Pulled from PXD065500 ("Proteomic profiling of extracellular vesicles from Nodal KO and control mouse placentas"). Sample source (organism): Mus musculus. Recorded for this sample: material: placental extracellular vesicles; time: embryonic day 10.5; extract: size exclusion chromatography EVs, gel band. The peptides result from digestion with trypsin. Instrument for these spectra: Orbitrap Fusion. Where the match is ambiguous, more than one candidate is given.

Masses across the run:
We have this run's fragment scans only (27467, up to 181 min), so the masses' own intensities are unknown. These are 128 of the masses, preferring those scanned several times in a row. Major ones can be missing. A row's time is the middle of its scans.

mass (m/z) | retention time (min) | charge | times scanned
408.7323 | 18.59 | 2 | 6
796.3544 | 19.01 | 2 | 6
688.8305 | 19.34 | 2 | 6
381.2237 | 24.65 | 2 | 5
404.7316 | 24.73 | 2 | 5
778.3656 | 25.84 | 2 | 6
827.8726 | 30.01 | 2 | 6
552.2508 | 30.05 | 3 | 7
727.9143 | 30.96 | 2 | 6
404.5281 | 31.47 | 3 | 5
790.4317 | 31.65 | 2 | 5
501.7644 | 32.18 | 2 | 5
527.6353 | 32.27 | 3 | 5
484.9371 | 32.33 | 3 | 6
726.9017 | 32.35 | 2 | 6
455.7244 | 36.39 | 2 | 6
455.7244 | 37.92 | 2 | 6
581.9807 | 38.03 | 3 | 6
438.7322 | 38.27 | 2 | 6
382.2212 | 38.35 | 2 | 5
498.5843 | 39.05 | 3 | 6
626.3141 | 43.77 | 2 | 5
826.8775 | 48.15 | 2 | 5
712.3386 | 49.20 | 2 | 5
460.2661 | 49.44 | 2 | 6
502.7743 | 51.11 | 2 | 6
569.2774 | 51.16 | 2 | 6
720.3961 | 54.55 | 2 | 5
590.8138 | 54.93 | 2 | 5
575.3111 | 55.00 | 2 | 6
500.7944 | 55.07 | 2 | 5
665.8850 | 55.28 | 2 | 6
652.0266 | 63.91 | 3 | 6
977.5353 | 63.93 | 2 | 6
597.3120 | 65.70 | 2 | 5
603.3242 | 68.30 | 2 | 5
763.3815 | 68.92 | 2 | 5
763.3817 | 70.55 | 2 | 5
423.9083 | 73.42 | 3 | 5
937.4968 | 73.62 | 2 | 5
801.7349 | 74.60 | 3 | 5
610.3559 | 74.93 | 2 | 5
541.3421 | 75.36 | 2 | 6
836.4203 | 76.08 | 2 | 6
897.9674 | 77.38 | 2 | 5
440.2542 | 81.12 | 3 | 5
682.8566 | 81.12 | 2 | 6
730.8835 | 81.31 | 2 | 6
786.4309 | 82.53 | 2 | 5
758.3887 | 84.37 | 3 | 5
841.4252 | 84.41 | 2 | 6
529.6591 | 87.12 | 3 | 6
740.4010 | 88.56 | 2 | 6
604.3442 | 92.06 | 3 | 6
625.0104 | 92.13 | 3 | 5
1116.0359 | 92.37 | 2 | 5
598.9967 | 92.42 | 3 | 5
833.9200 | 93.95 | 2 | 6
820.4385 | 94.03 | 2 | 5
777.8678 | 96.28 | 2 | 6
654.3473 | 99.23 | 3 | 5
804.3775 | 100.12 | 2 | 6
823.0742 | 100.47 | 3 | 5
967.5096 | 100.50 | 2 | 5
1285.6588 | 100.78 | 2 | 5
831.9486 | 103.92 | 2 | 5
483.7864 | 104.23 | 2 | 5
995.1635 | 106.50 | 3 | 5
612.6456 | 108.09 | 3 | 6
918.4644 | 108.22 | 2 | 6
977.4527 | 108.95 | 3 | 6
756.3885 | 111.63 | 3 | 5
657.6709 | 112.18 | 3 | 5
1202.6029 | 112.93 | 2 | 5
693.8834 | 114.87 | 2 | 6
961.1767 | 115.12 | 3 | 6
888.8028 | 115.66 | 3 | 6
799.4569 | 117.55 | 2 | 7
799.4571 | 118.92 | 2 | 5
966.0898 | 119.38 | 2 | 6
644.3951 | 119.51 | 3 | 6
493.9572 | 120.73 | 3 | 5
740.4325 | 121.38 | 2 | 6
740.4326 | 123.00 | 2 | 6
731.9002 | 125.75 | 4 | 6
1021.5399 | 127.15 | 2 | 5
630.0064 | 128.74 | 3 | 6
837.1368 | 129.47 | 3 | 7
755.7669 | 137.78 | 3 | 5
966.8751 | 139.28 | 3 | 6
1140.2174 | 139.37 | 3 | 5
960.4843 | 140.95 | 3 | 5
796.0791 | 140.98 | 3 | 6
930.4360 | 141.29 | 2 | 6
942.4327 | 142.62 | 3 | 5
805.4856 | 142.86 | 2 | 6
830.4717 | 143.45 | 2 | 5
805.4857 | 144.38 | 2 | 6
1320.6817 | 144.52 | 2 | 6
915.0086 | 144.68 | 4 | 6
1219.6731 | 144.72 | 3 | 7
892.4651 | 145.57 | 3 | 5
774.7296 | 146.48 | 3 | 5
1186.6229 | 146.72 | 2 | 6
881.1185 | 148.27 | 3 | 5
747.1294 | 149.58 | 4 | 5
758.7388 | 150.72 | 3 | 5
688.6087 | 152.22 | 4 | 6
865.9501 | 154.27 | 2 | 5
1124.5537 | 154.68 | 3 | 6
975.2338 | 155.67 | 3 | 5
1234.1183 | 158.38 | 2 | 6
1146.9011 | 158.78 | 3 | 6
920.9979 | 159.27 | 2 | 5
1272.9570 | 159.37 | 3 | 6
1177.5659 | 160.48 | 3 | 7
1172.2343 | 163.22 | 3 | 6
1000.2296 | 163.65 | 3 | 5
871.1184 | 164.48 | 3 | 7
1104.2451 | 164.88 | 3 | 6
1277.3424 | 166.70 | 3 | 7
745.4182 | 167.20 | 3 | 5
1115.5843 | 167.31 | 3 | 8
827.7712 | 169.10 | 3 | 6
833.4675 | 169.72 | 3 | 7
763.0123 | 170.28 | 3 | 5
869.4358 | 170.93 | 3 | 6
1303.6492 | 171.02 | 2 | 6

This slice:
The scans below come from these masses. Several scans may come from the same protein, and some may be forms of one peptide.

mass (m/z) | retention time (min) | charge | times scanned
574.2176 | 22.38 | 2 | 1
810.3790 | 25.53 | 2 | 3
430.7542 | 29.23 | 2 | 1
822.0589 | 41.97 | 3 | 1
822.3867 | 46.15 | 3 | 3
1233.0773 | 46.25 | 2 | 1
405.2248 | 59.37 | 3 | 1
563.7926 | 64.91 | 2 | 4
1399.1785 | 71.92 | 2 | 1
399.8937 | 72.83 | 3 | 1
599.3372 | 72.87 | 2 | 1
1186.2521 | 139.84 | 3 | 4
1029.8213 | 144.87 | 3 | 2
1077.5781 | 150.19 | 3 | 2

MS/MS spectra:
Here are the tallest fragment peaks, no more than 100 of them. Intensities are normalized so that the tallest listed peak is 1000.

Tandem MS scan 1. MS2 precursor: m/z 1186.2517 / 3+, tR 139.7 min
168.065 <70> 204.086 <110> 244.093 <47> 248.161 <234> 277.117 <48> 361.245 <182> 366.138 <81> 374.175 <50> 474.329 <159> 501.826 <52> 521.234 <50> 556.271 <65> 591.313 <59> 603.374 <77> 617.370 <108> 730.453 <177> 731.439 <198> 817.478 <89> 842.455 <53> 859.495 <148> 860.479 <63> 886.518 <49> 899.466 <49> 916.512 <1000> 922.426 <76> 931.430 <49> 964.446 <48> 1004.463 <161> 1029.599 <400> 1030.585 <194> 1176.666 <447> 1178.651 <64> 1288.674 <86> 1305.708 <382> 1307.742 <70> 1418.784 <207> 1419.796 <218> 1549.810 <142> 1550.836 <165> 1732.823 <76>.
Match: LIDKFLSSSSSSDSYDQFMLEFLGQQELLTK, 99%
Protein: Prolactin-7A1 (Prl7a1, O54830)
Peak labels:
ion	m/z
y8	916.512
y10	1176.666
y9	1029.599
y11	1305.708
y2	248.161
y12 isotope	1419.796
y12	1418.784
y6	731.439
y3	361.245
b6	730.453
b18++	1004.463
y4	474.329
y7	859.495
b5	617.370
b7	817.478
y11-NH3	1288.674
y5	603.374
b17-NH3++	922.426
y7-NH3	842.455
internal MLE	374.175
b8-H2O	886.518
internal EF	277.117
internal DQ	244.093

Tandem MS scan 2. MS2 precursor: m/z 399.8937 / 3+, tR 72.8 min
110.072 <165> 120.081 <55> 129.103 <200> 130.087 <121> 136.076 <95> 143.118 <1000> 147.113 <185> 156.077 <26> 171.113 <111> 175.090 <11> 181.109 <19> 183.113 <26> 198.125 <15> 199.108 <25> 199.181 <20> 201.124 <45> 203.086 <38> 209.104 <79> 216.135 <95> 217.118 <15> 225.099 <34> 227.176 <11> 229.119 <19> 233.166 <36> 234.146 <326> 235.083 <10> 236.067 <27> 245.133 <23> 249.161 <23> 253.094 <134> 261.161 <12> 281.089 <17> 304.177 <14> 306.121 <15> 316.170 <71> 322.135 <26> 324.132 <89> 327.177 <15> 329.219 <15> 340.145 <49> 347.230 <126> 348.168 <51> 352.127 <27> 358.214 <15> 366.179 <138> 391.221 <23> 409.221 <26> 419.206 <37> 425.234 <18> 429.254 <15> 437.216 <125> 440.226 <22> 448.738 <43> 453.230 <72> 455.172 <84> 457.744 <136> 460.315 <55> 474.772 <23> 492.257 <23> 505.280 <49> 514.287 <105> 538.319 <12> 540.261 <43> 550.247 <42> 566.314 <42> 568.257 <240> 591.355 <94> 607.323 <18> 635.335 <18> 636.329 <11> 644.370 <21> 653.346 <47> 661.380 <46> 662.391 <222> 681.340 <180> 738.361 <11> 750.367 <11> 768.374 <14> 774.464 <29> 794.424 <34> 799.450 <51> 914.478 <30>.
Match: GLLDHAMILSK, 99%
Protein: Prolactin-7A1 (Prl7a1, O54830)
Peak labels:
ion	m/z
a2	143.118
y2	234.146
y6	662.391
y1-H2O	129.103
y1	147.113
imm(H)	110.072
internal LDH	366.179
y8++	457.744
internal DH	253.094
y3	347.230
internal LDHA	437.216
y1-NH3	130.087
b2	171.113
y9++	514.287
y2-H2O	216.135
y5	591.355
internal DHA	324.132
internal DHAM	455.172
internal HA	209.104
internal HAMI	453.230
internal AMI	316.170
y4	460.315
y7	799.450
y9-H2O++	505.280
internal HAM	340.145
internal LS	201.124
y8-H2O++	448.738
internal AM	203.086
internal DH-CO	225.099
y8	914.478
internal LS-H2O	183.113
internal MI	245.133
y7-H2O++	391.221
internal LL-CO	199.181
internal HA-CO	181.109
internal LD	229.119
b6	607.323
y3-H2O	329.219
internal AMIL	429.254
y2-NH3	217.118
internal MIL	358.214
internal AM-CO	175.090
b7	738.361
internal LL	227.176

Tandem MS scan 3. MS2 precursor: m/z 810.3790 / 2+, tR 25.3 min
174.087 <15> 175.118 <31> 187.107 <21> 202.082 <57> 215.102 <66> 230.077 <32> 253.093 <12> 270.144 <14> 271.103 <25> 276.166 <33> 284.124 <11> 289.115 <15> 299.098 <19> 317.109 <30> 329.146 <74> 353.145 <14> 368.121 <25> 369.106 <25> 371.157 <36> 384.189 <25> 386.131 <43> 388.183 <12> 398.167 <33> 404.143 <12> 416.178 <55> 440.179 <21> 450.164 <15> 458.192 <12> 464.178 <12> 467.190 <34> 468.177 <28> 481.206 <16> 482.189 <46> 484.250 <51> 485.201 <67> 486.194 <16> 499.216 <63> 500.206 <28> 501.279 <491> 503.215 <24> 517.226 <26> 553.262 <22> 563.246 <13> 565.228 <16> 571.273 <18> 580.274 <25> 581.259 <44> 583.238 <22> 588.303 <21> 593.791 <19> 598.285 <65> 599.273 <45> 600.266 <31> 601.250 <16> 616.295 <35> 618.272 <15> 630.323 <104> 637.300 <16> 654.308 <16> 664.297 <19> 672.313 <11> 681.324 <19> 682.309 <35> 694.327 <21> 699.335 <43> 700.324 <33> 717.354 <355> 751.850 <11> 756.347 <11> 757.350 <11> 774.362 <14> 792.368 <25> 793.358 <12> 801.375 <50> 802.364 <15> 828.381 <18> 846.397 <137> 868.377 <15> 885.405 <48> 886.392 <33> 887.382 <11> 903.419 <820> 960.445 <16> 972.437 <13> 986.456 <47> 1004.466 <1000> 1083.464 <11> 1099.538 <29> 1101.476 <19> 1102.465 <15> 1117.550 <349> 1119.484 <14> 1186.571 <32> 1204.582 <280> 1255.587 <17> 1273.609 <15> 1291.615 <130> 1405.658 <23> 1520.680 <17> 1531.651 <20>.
Match: VDNSSLTGESEPQTR, 99%
Protein: Sodium/potassium-transporting ATPase subunit alpha-1 (Atp1a1, Q8VDN2) (or a close relative)
Peak labels:
ion	m/z
y9	1004.466
y4	501.279
y10	1117.550
y11	1204.582
y7	846.397
y12	1291.615
y5	630.323
b3	329.146
b5-H2O	485.201
b2	215.102
b6-H2O	598.285
internal NS	202.082
b4	416.178
y4-NH3	484.250
precursor-H2O++	801.375
b9-H2O	885.405
y9-H2O	986.456
b6-NH3	599.273
b7-H2O	699.335
b6	616.295
y2	276.166
b4-H2O	398.167
y11-H2O	1186.571
internal DN	230.077
y1	175.118
b6-NH3 isotope	600.266
internal DNS	317.109
y10-H2O	1099.538
internal NSS-H2O	271.103
b5	503.215
y13	1405.658
y13-H2O++	694.327
a6	588.303
a2	187.107
b11-H2O	1101.476
internal DNS-H2O	299.098
y11-H2O++	593.791
y7-H2O	828.381
y14	1520.680
y12-H2O++	637.300
internal NS-CO	174.087
b11-NH3	1102.465
internal NSS	289.115
y12-H2O	1273.609
b8	774.362
b11	1119.484
b10-H2O	972.437
a4	388.183
internal DNSS	404.143
b8-H2O	756.347

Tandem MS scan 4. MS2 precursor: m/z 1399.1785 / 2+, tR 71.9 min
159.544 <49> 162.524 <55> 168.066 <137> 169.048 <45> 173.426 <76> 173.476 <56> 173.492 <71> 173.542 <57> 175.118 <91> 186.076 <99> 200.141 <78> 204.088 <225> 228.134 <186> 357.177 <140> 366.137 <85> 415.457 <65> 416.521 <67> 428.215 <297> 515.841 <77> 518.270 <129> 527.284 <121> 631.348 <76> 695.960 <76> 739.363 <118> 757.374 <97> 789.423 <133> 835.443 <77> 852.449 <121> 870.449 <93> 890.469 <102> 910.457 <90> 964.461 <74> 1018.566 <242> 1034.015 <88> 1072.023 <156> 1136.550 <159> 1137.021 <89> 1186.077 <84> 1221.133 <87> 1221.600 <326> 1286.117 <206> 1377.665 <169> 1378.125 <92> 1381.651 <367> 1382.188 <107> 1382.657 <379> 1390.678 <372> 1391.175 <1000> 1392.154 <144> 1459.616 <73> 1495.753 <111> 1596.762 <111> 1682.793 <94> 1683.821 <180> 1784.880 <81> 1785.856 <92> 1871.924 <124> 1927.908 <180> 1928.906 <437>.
Match: NLEAVETLGSTSTIC[+58.0055]SDKTGTLTQNR, 90%
Protein: Sodium/potassium-transporting ATPase subunit alpha-1 (Atp1a1, Q8VDN2) (or a close relative)
Peak labels:
ion	m/z
precursor-NH3++ isotope	1391.175
y12 isotope	1382.657
precursor-NH3++	1390.678
y12	1381.651
b4	428.215
y9	1018.566
b2	228.134
y15 isotope	1683.821
y18	1927.908
b3	357.177
y7	789.423
y4	518.270
b5	527.284
b8-H2O	852.449
b7-H2O	739.363
y8	890.469
b7	757.374
y15	1682.793
b8	870.449
y1	175.118
b9-NH3	910.457
a2	200.141
y5	631.348
y18++	964.461

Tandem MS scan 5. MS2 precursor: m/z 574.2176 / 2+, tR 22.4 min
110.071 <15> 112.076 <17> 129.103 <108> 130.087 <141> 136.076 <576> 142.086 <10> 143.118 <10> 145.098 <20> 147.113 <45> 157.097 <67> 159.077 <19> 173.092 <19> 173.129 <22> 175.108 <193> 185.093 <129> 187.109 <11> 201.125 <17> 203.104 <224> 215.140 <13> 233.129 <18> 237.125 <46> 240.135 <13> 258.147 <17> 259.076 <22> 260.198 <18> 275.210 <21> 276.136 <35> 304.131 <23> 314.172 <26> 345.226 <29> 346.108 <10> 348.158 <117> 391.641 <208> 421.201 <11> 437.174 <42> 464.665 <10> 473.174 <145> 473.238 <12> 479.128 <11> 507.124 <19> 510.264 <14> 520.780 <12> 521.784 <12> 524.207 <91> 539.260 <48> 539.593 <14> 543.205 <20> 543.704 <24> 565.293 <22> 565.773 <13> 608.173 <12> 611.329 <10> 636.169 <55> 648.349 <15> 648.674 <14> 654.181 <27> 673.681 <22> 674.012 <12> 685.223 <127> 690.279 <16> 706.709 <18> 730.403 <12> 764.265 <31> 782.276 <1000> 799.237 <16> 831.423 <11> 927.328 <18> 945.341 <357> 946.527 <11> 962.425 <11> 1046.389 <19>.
Match: TTYPC[+58.0055]SC[+58.0055]EK, 90%
Protein: CD82 antigen (Cd82, P40237)
Peak labels:
ion	m/z
y6	782.276
imm(Y)	136.076
y7	945.341
b2	203.104
y6++	391.641
a2	175.108
y7++	473.174
y1-NH3	130.087
b2-H2O	185.093
y5	685.223
b3-H2O	348.158
y1-H2O	129.103
y4	524.207
internal PC[+58.0055]SC[+58.0055]E	636.169
y1	147.113
y3	437.174
y6-H2O	764.265
internal PC[+58.0055]	259.076
internal PC[+58.0055]SC[+58.0055]	507.124
y8	1046.389
y7-H2O	927.328
y2-H2O	258.147
y7-NH3++	464.665
internal PC[+58.0055]S	346.108

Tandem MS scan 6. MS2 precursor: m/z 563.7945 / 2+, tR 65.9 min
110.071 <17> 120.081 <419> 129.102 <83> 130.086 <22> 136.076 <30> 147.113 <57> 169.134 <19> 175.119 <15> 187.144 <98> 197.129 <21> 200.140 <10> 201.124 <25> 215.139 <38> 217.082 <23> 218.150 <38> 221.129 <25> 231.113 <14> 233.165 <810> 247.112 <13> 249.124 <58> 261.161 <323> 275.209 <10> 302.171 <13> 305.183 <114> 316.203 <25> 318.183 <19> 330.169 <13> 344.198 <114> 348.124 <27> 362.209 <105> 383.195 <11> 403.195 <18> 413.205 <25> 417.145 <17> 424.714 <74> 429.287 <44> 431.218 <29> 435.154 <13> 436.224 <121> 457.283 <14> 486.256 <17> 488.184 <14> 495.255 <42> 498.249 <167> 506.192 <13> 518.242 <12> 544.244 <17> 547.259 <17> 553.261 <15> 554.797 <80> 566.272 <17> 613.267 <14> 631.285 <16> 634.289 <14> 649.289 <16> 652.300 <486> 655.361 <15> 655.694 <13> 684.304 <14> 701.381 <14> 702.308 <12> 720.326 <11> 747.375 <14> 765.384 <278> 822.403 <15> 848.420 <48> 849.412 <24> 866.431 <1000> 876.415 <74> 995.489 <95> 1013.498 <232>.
Match: IFTISEMSAK, 99%
Protein: Prolactin-7A1 (Prl7a1, O54830)
Peak labels:
ion	m/z
y8	866.431
a2	233.165
y6	652.300
imm(F)	120.081
b2	261.161
y7	765.384
y9	1013.498
y9-H2O++	498.249
y4	436.224
y3	305.183
b3-H2O	344.198
b3	362.209
internal TI-CO	187.144
y9-H2O	995.489
y1-H2O	129.102
y8-H2O++	424.714
internal FT	249.124
y1	147.113
y8-H2O	848.420
internal TI	215.139
y2	218.150
internal TISE	431.218
internal SEM	348.124
y2-NH3	201.124
internal FT-CO	221.129
y8-NH3	849.412
internal SE	217.082
y1-NH3	130.086
internal TI-H2O	197.129
y5-H2O	547.259
b7	822.403
y7-H2O	747.375
internal FT-H2O	231.113
b4-H2O	457.283
y6-H2O	634.289
internal ISE	330.169
internal SEMS	435.154
internal TIS	302.171
y7++	383.195
y2-H2O	200.140

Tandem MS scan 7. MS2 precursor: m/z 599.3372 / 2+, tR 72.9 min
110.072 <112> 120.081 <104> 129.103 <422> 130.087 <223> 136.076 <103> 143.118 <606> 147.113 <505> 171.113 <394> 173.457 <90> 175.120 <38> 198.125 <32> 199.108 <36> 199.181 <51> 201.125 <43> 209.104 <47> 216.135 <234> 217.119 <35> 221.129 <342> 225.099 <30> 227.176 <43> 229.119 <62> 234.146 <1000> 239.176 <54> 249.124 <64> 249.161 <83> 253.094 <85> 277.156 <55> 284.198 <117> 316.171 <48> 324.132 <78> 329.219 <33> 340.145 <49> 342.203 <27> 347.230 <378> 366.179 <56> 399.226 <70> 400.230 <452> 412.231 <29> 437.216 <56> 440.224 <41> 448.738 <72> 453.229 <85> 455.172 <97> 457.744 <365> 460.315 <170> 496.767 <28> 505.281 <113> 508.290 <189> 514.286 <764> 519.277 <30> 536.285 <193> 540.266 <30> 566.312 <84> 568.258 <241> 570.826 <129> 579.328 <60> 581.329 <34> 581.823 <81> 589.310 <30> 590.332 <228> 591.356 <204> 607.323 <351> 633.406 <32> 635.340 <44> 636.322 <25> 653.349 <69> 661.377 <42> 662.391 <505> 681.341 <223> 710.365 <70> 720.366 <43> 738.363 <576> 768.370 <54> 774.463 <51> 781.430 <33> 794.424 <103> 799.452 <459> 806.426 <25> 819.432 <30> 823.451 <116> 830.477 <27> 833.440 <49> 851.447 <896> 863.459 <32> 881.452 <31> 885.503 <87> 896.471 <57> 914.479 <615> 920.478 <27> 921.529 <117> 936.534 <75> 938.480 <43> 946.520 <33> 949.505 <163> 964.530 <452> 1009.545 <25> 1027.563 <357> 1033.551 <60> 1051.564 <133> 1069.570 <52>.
The same neutral mass as scan 2, at another charge and at about the same time. Recurring here: scan 2's y3, y4, y5, y6, y7, y8, y8++ and y9++.
Match: GLLDHAMILSK, 99%
Protein: Prolactin-7A1 (Prl7a1, O54830)
Peak labels:
ion	m/z
y2	234.146
b8	851.447
y9++	514.286
y8	914.479
a2	143.118
b7	738.363
y1	147.113
y6	662.391
y7	799.452
y7++	400.230
b9	964.530
y1-H2O	129.103
b2	171.113
y3	347.230
y8++	457.744
y9	1027.563
b6	607.323
y2-H2O	216.135
precursor-H2O++	590.332
y1-NH3	130.087
y5	591.356
b5	536.285
a5	508.290
y4	460.315
b10	1051.564
y10++	570.826
b3	284.198
a8	823.451
y9-H2O++	505.281
imm(H)	110.072
internal DHAM	455.172
internal DH	253.094
internal HAMI	453.229
internal DHA	324.132
a9	936.534
y8-H2O++	448.738
a7	710.365
b4	399.226
internal LD	229.119
b10-H2O	1033.551
a6	579.328
y8-H2O	896.471
internal LDHA	437.216
internal LDH	366.179
internal LL-CO	199.181
internal HAM	340.145
b8-H2O	833.440
internal AMI	316.171
internal HA	209.104
internal LS	201.125
internal LL	227.176
y2-NH3	217.119
y3-H2O	329.219
b9-H2O	946.520
b6-H2O	589.310
internal DH-CO	225.099
internal LLD	342.203
y9-H2O	1009.545

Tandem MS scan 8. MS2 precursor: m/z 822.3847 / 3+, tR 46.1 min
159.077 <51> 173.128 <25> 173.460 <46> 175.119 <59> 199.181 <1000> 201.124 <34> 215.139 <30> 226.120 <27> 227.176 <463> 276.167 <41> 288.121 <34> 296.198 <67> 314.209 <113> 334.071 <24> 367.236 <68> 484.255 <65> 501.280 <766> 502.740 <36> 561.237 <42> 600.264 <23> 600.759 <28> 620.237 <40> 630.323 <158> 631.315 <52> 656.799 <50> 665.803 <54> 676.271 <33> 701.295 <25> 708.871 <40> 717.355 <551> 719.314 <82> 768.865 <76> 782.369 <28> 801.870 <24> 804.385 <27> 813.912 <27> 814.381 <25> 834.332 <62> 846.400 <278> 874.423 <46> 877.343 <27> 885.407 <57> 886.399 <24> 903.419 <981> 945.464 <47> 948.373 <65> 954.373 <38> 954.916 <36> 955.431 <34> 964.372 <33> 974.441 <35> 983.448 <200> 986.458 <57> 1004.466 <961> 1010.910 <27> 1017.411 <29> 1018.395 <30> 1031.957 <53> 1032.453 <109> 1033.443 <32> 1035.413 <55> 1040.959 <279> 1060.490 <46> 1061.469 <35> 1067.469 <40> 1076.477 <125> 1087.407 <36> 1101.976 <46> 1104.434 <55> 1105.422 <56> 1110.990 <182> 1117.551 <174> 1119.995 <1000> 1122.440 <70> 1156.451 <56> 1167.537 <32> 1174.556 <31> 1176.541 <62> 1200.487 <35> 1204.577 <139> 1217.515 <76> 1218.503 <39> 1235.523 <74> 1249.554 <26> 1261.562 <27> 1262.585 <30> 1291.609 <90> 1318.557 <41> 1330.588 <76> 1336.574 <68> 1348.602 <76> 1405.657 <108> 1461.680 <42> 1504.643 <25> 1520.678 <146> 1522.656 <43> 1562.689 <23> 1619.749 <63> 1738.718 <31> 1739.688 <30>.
Against scan 3, this peptide measures about 845.39 Da heavier. Shared peaks include that scan's y4, y5, y9, y10, y11, y12, y13 and y14. Moved by the same mass: scan 3's b2 to 1060.490 (b10 here), b3 to 1174.556 (b11 here), b4 to 1261.562 (b12 here), b5 to 1348.602 (b13 here), b6 to 1461.680 (b14 here).
Match: IISAN[+0.9840]GC[+58.0055]KVDNSSLTGESEPQTR, 90%
Protein: Sodium/potassium-transporting ATPase subunit alpha-1 (Atp1a1, Q8VDN2)
Peak labels:
ion	m/z
a2	199.181
y21++	1119.995
y8	903.419
y9	1004.466
y4	501.280
y6	717.355
b2	227.176
y19++	1040.959
b8	846.400
y18++	983.448
y21-H2O++	1110.990
y10	1117.551
y5	630.323
y14	1520.678
y11	1204.577
y20++	1076.477
b3	314.209
y19-NH3++	1032.453
y13	1405.657
y12	1291.609
b13	1348.602
b13-H2O	1330.588
b4-H2O	367.236
b3-H2O	296.198
y4-NH3	484.255
b16	1619.749
y22++	1176.541
y1	175.119
y9-H2O	986.458
y8-H2O	885.407
b13-H2O++	665.803
y19-H2O++	1031.957
internal SA	159.077
b9	945.464
b10	1060.490
y16++	874.423
b14	1461.680
y2	276.167
y20-H2O++	1067.469
y9++	502.740
y17++	954.916
b19-NH3++	974.441
y17++ isotope	955.431
internal TGE	288.121
internal IS	201.124
y22-H2O++	1167.537
b11	1174.556
internal LT	215.139
b12 isotope	1262.585
internal PQ	226.120
b12	1261.562
b7-NH3	701.295
internal IS-CO	173.128
internal N[+0.9840]GC[+58.0055]	334.071
y8-NH3	886.399
b16-NH3++	801.870

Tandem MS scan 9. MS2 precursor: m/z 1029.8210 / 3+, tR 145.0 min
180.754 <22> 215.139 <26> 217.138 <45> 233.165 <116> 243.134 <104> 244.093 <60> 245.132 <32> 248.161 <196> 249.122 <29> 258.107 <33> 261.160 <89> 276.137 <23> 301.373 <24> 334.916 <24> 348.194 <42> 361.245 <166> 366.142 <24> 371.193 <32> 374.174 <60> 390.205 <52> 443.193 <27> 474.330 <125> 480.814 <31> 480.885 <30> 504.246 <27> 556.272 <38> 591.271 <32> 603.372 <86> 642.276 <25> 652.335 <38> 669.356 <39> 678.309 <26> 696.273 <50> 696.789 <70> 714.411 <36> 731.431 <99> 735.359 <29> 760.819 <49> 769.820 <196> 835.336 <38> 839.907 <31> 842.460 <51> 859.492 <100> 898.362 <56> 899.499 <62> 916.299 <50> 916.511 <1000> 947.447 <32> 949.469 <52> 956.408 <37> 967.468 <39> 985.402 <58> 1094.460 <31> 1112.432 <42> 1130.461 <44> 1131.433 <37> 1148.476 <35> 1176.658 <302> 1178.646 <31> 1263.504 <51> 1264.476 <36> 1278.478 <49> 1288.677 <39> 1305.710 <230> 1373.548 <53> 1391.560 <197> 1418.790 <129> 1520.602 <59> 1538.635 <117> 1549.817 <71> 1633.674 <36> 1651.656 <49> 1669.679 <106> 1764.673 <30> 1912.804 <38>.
Relative to scan 1, this peptide measures about 469.29 Da lighter. Shared peaks include that scan's y4, y5, y6, y7, y8, y10, y11 and y12. Shifted by that mass: that scan's b6 to 261.160 (b2 here), b7 to 348.194 (b3 here).
Match: FLSSSSSSDSYDQFMLEFLGQQELLTK, 99%
Protein: Prolactin-7A1 (Prl7a1, O54830)
Peak labels:
ion	m/z
y8	916.511
y10	1176.658
y11	1305.710
b13	1391.560
y2	248.161
y3	361.245
y12	1418.790
y4	474.330
b14	1538.635
a2	233.165
b15	1669.679
internal LE	243.134
y7	859.492
y6	731.431
b2	261.160
y5	603.372
y13	1549.817
internal DQ	244.093
internal MLE	374.174
b10	985.402
b13-H2O	1373.548
internal LEF	390.205
b12	1263.504
y7-NH3	842.460
b15-H2O	1651.656
internal ML-CO	217.138
b11-H2O	1130.461
b3	348.194
y11-NH3	1288.677
y6-NH3	714.411
b11	1148.476
internal QE	258.107
internal QEL	371.193
internal ML	245.132
b5-H2O	504.246
internal GQQE	443.193
internal LT	215.139
b7-H2O	678.309
internal QF	276.137

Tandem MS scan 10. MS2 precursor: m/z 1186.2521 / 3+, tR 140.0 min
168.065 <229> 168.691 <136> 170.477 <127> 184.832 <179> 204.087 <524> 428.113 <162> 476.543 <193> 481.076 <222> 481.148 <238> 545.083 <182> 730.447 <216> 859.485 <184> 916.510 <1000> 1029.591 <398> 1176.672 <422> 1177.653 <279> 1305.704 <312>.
The same precursor as scan 1 and at about the same time. Shared peaks include scan 1's b6, y7, y8, y9, y10 and y11.
Match: LIDKFLSSSSSSDSYDQFMLEFLGQQELLTK, 60%
Protein: Prolactin-7A1 (Prl7a1, O54830), if the peptide is right
Peak labels:
ion	m/z
y8	916.510
y10	1176.672
y9	1029.591
y11	1305.704
internal DSYD	481.148
b6	730.447
y7	859.485

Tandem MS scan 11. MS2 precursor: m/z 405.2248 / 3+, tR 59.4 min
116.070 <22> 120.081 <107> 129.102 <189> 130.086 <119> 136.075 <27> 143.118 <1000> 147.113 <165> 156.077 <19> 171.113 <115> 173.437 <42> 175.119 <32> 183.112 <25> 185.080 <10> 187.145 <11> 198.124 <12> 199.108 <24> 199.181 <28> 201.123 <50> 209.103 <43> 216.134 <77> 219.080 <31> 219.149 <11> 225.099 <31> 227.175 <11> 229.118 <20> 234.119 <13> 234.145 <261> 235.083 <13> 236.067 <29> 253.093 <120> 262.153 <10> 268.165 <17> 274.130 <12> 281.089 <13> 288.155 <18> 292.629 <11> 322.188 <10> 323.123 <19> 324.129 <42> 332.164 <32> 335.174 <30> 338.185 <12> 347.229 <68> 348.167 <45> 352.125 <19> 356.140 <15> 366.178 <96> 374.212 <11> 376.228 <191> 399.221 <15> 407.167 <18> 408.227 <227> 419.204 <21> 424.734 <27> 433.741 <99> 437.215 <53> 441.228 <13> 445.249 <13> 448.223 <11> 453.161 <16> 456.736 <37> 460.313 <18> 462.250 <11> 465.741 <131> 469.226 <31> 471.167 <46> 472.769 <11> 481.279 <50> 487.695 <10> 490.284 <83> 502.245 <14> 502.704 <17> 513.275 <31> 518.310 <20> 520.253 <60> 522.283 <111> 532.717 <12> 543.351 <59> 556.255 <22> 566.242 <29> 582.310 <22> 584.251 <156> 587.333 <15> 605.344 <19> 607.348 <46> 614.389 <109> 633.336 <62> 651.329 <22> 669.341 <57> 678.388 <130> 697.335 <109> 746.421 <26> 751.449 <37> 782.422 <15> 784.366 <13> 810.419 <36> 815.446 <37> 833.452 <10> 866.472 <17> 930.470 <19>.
Compared with scan 7, the neutral mass is about 15.99 Da heavier. Recurring here: scan 7's b2, b4, y1, y2, y3 and y4. Shifted by that mass, divided by the ion's charge: scan 7's y5 to 607.348, y6 to 678.388, y7 to 815.446, y7++ to 408.227, y8 to 930.470.
Match: GLLDHAM[Oxidation]ILSK, 99%
Protein: Prolactin-7A1 (Prl7a1, O54830)
Peak labels:
ion	m/z
a2	143.118
y2	234.145
y7++	408.227
y7-CH4SO++	376.228
y1-H2O	129.102
y1	147.113
y8++	465.741
y6	678.388
internal DH	253.093
y1-NH3	130.086
b2	171.113
y9++	522.283
y6-CH4SO	614.389
y8-CH4SO++	433.741
internal LDH	366.178
y9-CH4SO++	490.284
y2-H2O	216.134
y3	347.229
y5-CH4SO	543.351
internal LDHA	437.215
internal LS	201.123
y5	607.348
internal DHAM[Oxidation]	471.167
internal HA	209.103
internal DHA	324.129
y7-CH4SO	751.449
y8-H2O++	456.736
y7	815.446
internal AM[Oxidation]I	332.164
internal DH-CO	225.099
internal AM[Oxidation]	219.080
y9-H2O++	513.275
internal HAM[Oxidation]I	469.226
internal LL-CO	199.181
internal LS-H2O	183.112
internal LD	229.118
y8	930.470
y4	460.313
y8-CH4SO	866.472
b4	399.221
internal HAM[Oxidation]	356.140
internal AM[Oxidation]IL	445.249
internal M[Oxidation]IL	374.212
internal LL	227.175

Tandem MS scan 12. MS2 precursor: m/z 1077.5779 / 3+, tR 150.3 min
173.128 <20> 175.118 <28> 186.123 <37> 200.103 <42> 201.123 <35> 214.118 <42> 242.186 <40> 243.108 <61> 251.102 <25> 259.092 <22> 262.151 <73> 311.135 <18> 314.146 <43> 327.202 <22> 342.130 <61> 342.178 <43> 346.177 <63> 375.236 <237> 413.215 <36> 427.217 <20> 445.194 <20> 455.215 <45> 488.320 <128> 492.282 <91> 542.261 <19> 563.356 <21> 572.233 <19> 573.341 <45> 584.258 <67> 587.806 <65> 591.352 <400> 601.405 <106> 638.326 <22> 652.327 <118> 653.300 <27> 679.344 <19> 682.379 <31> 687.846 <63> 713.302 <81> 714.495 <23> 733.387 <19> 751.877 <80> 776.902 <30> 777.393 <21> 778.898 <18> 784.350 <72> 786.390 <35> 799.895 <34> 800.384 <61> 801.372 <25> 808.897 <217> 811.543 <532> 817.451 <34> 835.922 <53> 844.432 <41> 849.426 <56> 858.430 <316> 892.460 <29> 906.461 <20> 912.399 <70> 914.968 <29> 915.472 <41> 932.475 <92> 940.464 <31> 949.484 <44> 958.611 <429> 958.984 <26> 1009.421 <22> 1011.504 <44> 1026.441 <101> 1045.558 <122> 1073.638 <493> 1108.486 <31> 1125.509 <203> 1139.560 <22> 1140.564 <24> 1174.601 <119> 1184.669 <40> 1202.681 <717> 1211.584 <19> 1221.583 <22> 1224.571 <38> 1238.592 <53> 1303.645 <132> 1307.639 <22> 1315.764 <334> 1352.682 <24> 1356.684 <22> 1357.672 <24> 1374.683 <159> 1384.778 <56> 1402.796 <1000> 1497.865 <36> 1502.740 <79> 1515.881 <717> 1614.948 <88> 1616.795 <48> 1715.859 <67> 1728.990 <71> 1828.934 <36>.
Match: YSIKVPEDIEEAQNVISLEDFPILILSR, 99%
Protein: Prolactin-7A1 (Prl7a1, O54830)
Peak labels:
ion	m/z
y12	1402.796
y13	1515.881
y10	1202.681
y7	811.543
y9	1073.638
y8	958.611
b5	591.352
y11	1315.764
b15++	858.430
y3	375.236
b14++	808.897
b12	1374.683
b11	1303.645
y4	488.320
b9	1045.558
b10	1174.601
b11++	652.327
y5	601.405
b8	932.475
b4	492.282
y14	1614.948
internal PEDIEE	713.302
b13++	751.877
b13	1502.740
y2	262.151
y15	1728.990
b15	1715.859
internal PEDIE	584.258
b10++	587.806
b12++	687.846
b3-H2O	346.177
internal PED	342.130
b14-NH3++	800.384
internal QN	243.108
b15-H2O++	849.426
y12-H2O	1384.778
b14	1616.795
internal PEDI	455.215
b5-H2O	573.341
b17-H2O++	949.484
internal QNV	342.178
internal AQN	314.146
internal AQ	200.103
internal NV	214.118
b16++ isotope	915.472
y10-H2O	1184.669
internal IK	242.186
internal NV-CO	186.123
y13-H2O	1497.865
b16	1828.934
internal AQNV	413.215
internal SI	201.123
b7	817.451
b14-H2O++	799.895
b16++	914.968
y1	175.118
b2	251.102
y6	714.495
internal NVI	327.202
internal EE	259.092
a5	563.356
internal SLED	445.194
internal SI-CO	173.128
b16-NH3++	906.461

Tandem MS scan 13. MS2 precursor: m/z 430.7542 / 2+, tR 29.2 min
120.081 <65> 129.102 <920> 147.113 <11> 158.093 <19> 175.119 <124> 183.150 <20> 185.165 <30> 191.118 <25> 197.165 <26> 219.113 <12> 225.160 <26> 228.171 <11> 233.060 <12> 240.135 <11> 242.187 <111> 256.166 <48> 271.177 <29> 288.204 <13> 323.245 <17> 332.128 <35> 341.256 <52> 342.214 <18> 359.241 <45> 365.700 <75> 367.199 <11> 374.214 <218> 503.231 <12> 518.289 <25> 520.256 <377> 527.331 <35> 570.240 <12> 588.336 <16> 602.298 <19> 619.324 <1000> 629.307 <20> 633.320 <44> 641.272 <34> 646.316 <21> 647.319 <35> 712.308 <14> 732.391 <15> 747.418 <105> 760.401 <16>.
Match: LKVC[+58.0055]ALR, 90%
Protein: Large ribosomal subunit protein eL18 (Rpl18, P35980)
Peak labels:
ion	m/z
y5	619.324
y4	520.256
y6++	374.214
y1	175.119
b2	242.187
y6	747.418
y6-NH3++	365.700
b3	341.256
y3	359.241
internal VC[+58.0055]A	332.128
y2-NH3	271.177
b2-NH3	225.160
y5-NH3	602.298
y1-NH3	158.093
y3-NH3	342.214
b3-H2O	323.245
y2	288.204
y4-NH3	503.231
internal C[+58.0055]A	233.060
internal KV	228.171

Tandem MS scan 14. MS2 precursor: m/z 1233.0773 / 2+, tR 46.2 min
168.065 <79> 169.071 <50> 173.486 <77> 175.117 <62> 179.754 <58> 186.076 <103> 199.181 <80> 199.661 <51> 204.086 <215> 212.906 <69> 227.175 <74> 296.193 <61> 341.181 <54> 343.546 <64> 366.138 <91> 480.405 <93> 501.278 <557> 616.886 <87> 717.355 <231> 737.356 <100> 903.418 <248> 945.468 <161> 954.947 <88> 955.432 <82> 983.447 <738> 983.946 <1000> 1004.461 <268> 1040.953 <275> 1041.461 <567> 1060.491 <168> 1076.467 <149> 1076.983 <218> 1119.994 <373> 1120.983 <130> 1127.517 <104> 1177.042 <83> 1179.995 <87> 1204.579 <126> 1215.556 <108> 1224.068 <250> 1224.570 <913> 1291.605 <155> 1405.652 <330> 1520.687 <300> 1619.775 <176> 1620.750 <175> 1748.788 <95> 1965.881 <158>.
The same neutral mass as scan 8, in a different charge state and at about the same time. Recurring here: that scan's y11, y12, y13, y14, y18++, y19++, y20++ and y21++.
Match: IISAN[+0.9840]GC[+58.0055]KVDNSSLTGESEPQTR, 90%
Protein: Sodium/potassium-transporting ATPase subunit alpha-1 (Atp1a1, Q8VDN2)
Peak labels:
ion	m/z
y18++ isotope	983.946
precursor-NH3++	1224.570
y18++	983.447
y19++ isotope	1041.461
y4	501.278
y21++	1119.994
y13	1405.652
y14	1520.687
y19++	1040.953
y9	1004.461
precursor-H2O++	1224.068
y8	903.418
y6	717.355
y20++ isotope	1076.983
b16	1619.775
b10	1060.491
b9	945.468
y18	1965.881
y12	1291.605
y20++	1076.467
y11	1204.579
b17	1748.788
y17++	954.947
y17++ isotope	955.432
a2	199.181
b2	227.175
y1	175.117
b3-H2O	296.193

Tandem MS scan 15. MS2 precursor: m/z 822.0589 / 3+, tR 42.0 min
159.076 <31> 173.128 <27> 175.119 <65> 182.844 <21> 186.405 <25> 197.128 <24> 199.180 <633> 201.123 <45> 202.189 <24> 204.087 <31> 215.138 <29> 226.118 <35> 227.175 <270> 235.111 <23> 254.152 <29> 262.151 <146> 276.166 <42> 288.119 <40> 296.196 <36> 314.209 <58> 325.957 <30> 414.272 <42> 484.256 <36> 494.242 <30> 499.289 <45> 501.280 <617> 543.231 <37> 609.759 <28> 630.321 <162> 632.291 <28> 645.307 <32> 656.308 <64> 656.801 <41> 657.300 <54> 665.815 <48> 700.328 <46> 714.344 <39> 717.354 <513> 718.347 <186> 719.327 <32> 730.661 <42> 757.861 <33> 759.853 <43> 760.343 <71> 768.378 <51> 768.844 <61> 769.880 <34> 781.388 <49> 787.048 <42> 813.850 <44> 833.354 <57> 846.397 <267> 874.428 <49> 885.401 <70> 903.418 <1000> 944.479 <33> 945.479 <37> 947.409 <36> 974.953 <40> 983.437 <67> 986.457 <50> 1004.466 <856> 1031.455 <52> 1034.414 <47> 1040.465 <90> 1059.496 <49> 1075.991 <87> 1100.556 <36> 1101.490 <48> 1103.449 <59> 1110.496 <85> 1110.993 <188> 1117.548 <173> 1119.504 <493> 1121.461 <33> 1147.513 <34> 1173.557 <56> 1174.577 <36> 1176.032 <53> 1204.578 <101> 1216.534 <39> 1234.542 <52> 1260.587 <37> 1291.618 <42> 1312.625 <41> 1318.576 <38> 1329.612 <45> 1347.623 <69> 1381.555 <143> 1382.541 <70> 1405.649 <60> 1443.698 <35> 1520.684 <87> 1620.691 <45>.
Relative to scan 8, this peptide measures about 0.98 Da lighter. The peaks in common include that scan's y8, y9, y10, y11, y12, y13, y14 and y18++. Moved by the same mass, divided by the ion's charge: that scan's b9 to 944.479, b11 to 1173.557, b12 to 1260.587, b13 to 1347.623, y19++ to 1040.465.
Match: IISANGC[+58.0055]KVDNSSLTGESEPQTR, 90%
Protein: Sodium/potassium-transporting ATPase subunit alpha-1 (Atp1a1, Q8VDN2)
Peak labels:
ion	m/z
y8	903.418
y9	1004.466
a2	199.180
y4	501.280
y6	717.354
y21++	1119.504
b2	227.175
y7	846.397
y21-NH3++	1110.993
y6 isotope	718.347
y10	1117.548
y5	630.321
y11	1204.578
y19++	1040.465
y14	1520.684
y20++	1075.991
y21-H2O++	1110.496
y8-H2O	885.401
b13	1347.623
y18++	983.437
y1	175.119
y13	1405.649
b3	314.209
b11	1173.557
y22++	1176.032
y19-H2O++	1031.455
y9-H2O	986.457
b15++	781.388
y6-NH3	700.328
internal IS	201.123
b13-H2O	1329.612
b5	499.289
y12	1291.618
y2	276.166
internal TGE	288.119
b12	1260.587
b9 isotope	945.479
y4-NH3	484.256
b11 isotope	1174.577
b3-H2O	296.196
b14-NH3	1443.698
internal PQ	226.118
b9	944.479
internal SA	159.076
internal LT	215.138
internal IS-CO	173.128
internal LT-H2O	197.128

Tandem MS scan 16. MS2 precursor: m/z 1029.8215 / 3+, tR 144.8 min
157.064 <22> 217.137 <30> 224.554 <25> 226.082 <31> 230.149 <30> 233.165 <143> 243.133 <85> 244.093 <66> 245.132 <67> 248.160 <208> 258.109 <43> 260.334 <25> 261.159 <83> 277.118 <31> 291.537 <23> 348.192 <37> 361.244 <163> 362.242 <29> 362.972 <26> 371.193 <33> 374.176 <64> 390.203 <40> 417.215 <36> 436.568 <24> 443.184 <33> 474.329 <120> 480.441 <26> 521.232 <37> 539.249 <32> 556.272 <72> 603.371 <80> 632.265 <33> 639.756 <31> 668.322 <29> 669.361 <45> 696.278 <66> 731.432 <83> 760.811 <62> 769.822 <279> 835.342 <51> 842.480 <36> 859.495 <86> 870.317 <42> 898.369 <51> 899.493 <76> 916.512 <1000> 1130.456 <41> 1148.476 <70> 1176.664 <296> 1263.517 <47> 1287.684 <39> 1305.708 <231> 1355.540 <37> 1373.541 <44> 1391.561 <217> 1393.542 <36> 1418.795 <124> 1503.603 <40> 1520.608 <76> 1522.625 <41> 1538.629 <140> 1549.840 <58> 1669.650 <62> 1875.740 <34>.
Same precursor as scan 9 and at about the same time. Recurring here: that scan's y5, y6, y7, y8, y10, y11, y12 and y13.
Match: FLSSSSSSDSYDQFMLEFLGQQELLTK, 99%
Protein: Prolactin-7A1 (Prl7a1, O54830)
Peak labels:
ion	m/z
y8	916.512
y10	1176.664
y11	1305.708
b13	1391.561
y2	248.160
y3	361.244
a2	233.165
b14	1538.629
y12	1418.795
y4	474.329
y7	859.495
internal LE	243.133
b2	261.159
y6	731.432
y5	603.371
b14-H2O	1520.608
y8-NH3	899.493
b11	1148.476
internal ML	245.132
internal DQ	244.093
internal MLE	374.176
b15	1669.650
y13	1549.840
b9	898.369
b12	1263.517
b13-H2O	1373.541
internal QE	258.109
b11-H2O	1130.456
internal LEF	390.203
y11-H2O	1287.684
b3	348.192
b4-H2O	417.215
internal QEL	371.193
internal GQQE	443.184
internal EF	277.118
y2-H2O	230.149
internal ML-CO	217.137
y3 isotope	362.242

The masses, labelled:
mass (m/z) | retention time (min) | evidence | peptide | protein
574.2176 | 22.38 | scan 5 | TTYPC[+58.0055]SC[+58.0055]EK | Cd82
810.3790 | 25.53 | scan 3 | VDNSSLTGESEPQTR | Atp1a1 (or a close relative)
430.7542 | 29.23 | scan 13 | LKVC[+58.0055]ALR | Rpl18
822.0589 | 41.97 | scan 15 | IISANGC[+58.0055]KVDNSSLTGESEPQTR | Atp1a1
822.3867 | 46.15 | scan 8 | IISAN[+0.9840]GC[+58.0055]KVDNSSLTGESEPQTR | Atp1a1
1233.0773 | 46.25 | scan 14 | IISAN[+0.9840]GC[+58.0055]KVDNSSLTGESEPQTR | Atp1a1
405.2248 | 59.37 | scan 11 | GLLDHAM[Oxidation]ILSK | Prl7a1
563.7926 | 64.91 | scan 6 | IFTISEMSAK | Prl7a1
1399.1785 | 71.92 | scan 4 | NLEAVETLGSTSTIC[+58.0055]SDKTGTLTQNR | Atp1a1 (or a close relative)
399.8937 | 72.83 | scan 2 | GLLDHAMILSK | Prl7a1
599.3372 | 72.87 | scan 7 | GLLDHAMILSK | Prl7a1
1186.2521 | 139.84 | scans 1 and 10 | LIDKFLSSSSSSDSYDQFMLEFLGQQELLTK | Prl7a1
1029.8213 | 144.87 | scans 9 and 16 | FLSSSSSSDSYDQFMLEFLGQQELLTK | Prl7a1
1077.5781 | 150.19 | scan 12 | YSIKVPEDIEEAQNVISLEDFPILILSR | Prl7a1

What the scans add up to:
- Scans 1, 2, 6, 7, 9, 11, 12 and 16: 5 peptides of Prolactin-7A1 (Prl7a1, O54830). These scans cover residues 47-57, 69-109 and 117-144 of its 266 residues. Scan 10 may belong here too.
- Scans 3, 4, 8, 14 and 15: 3 peptides of Sodium/potassium-transporting ATPase subunit alpha-1 (Atp1a1, Q8VDN2). These scans cover residues 205-227 and 360-385 of its 1023 residues. 2 of the peptides could also come from a close relative.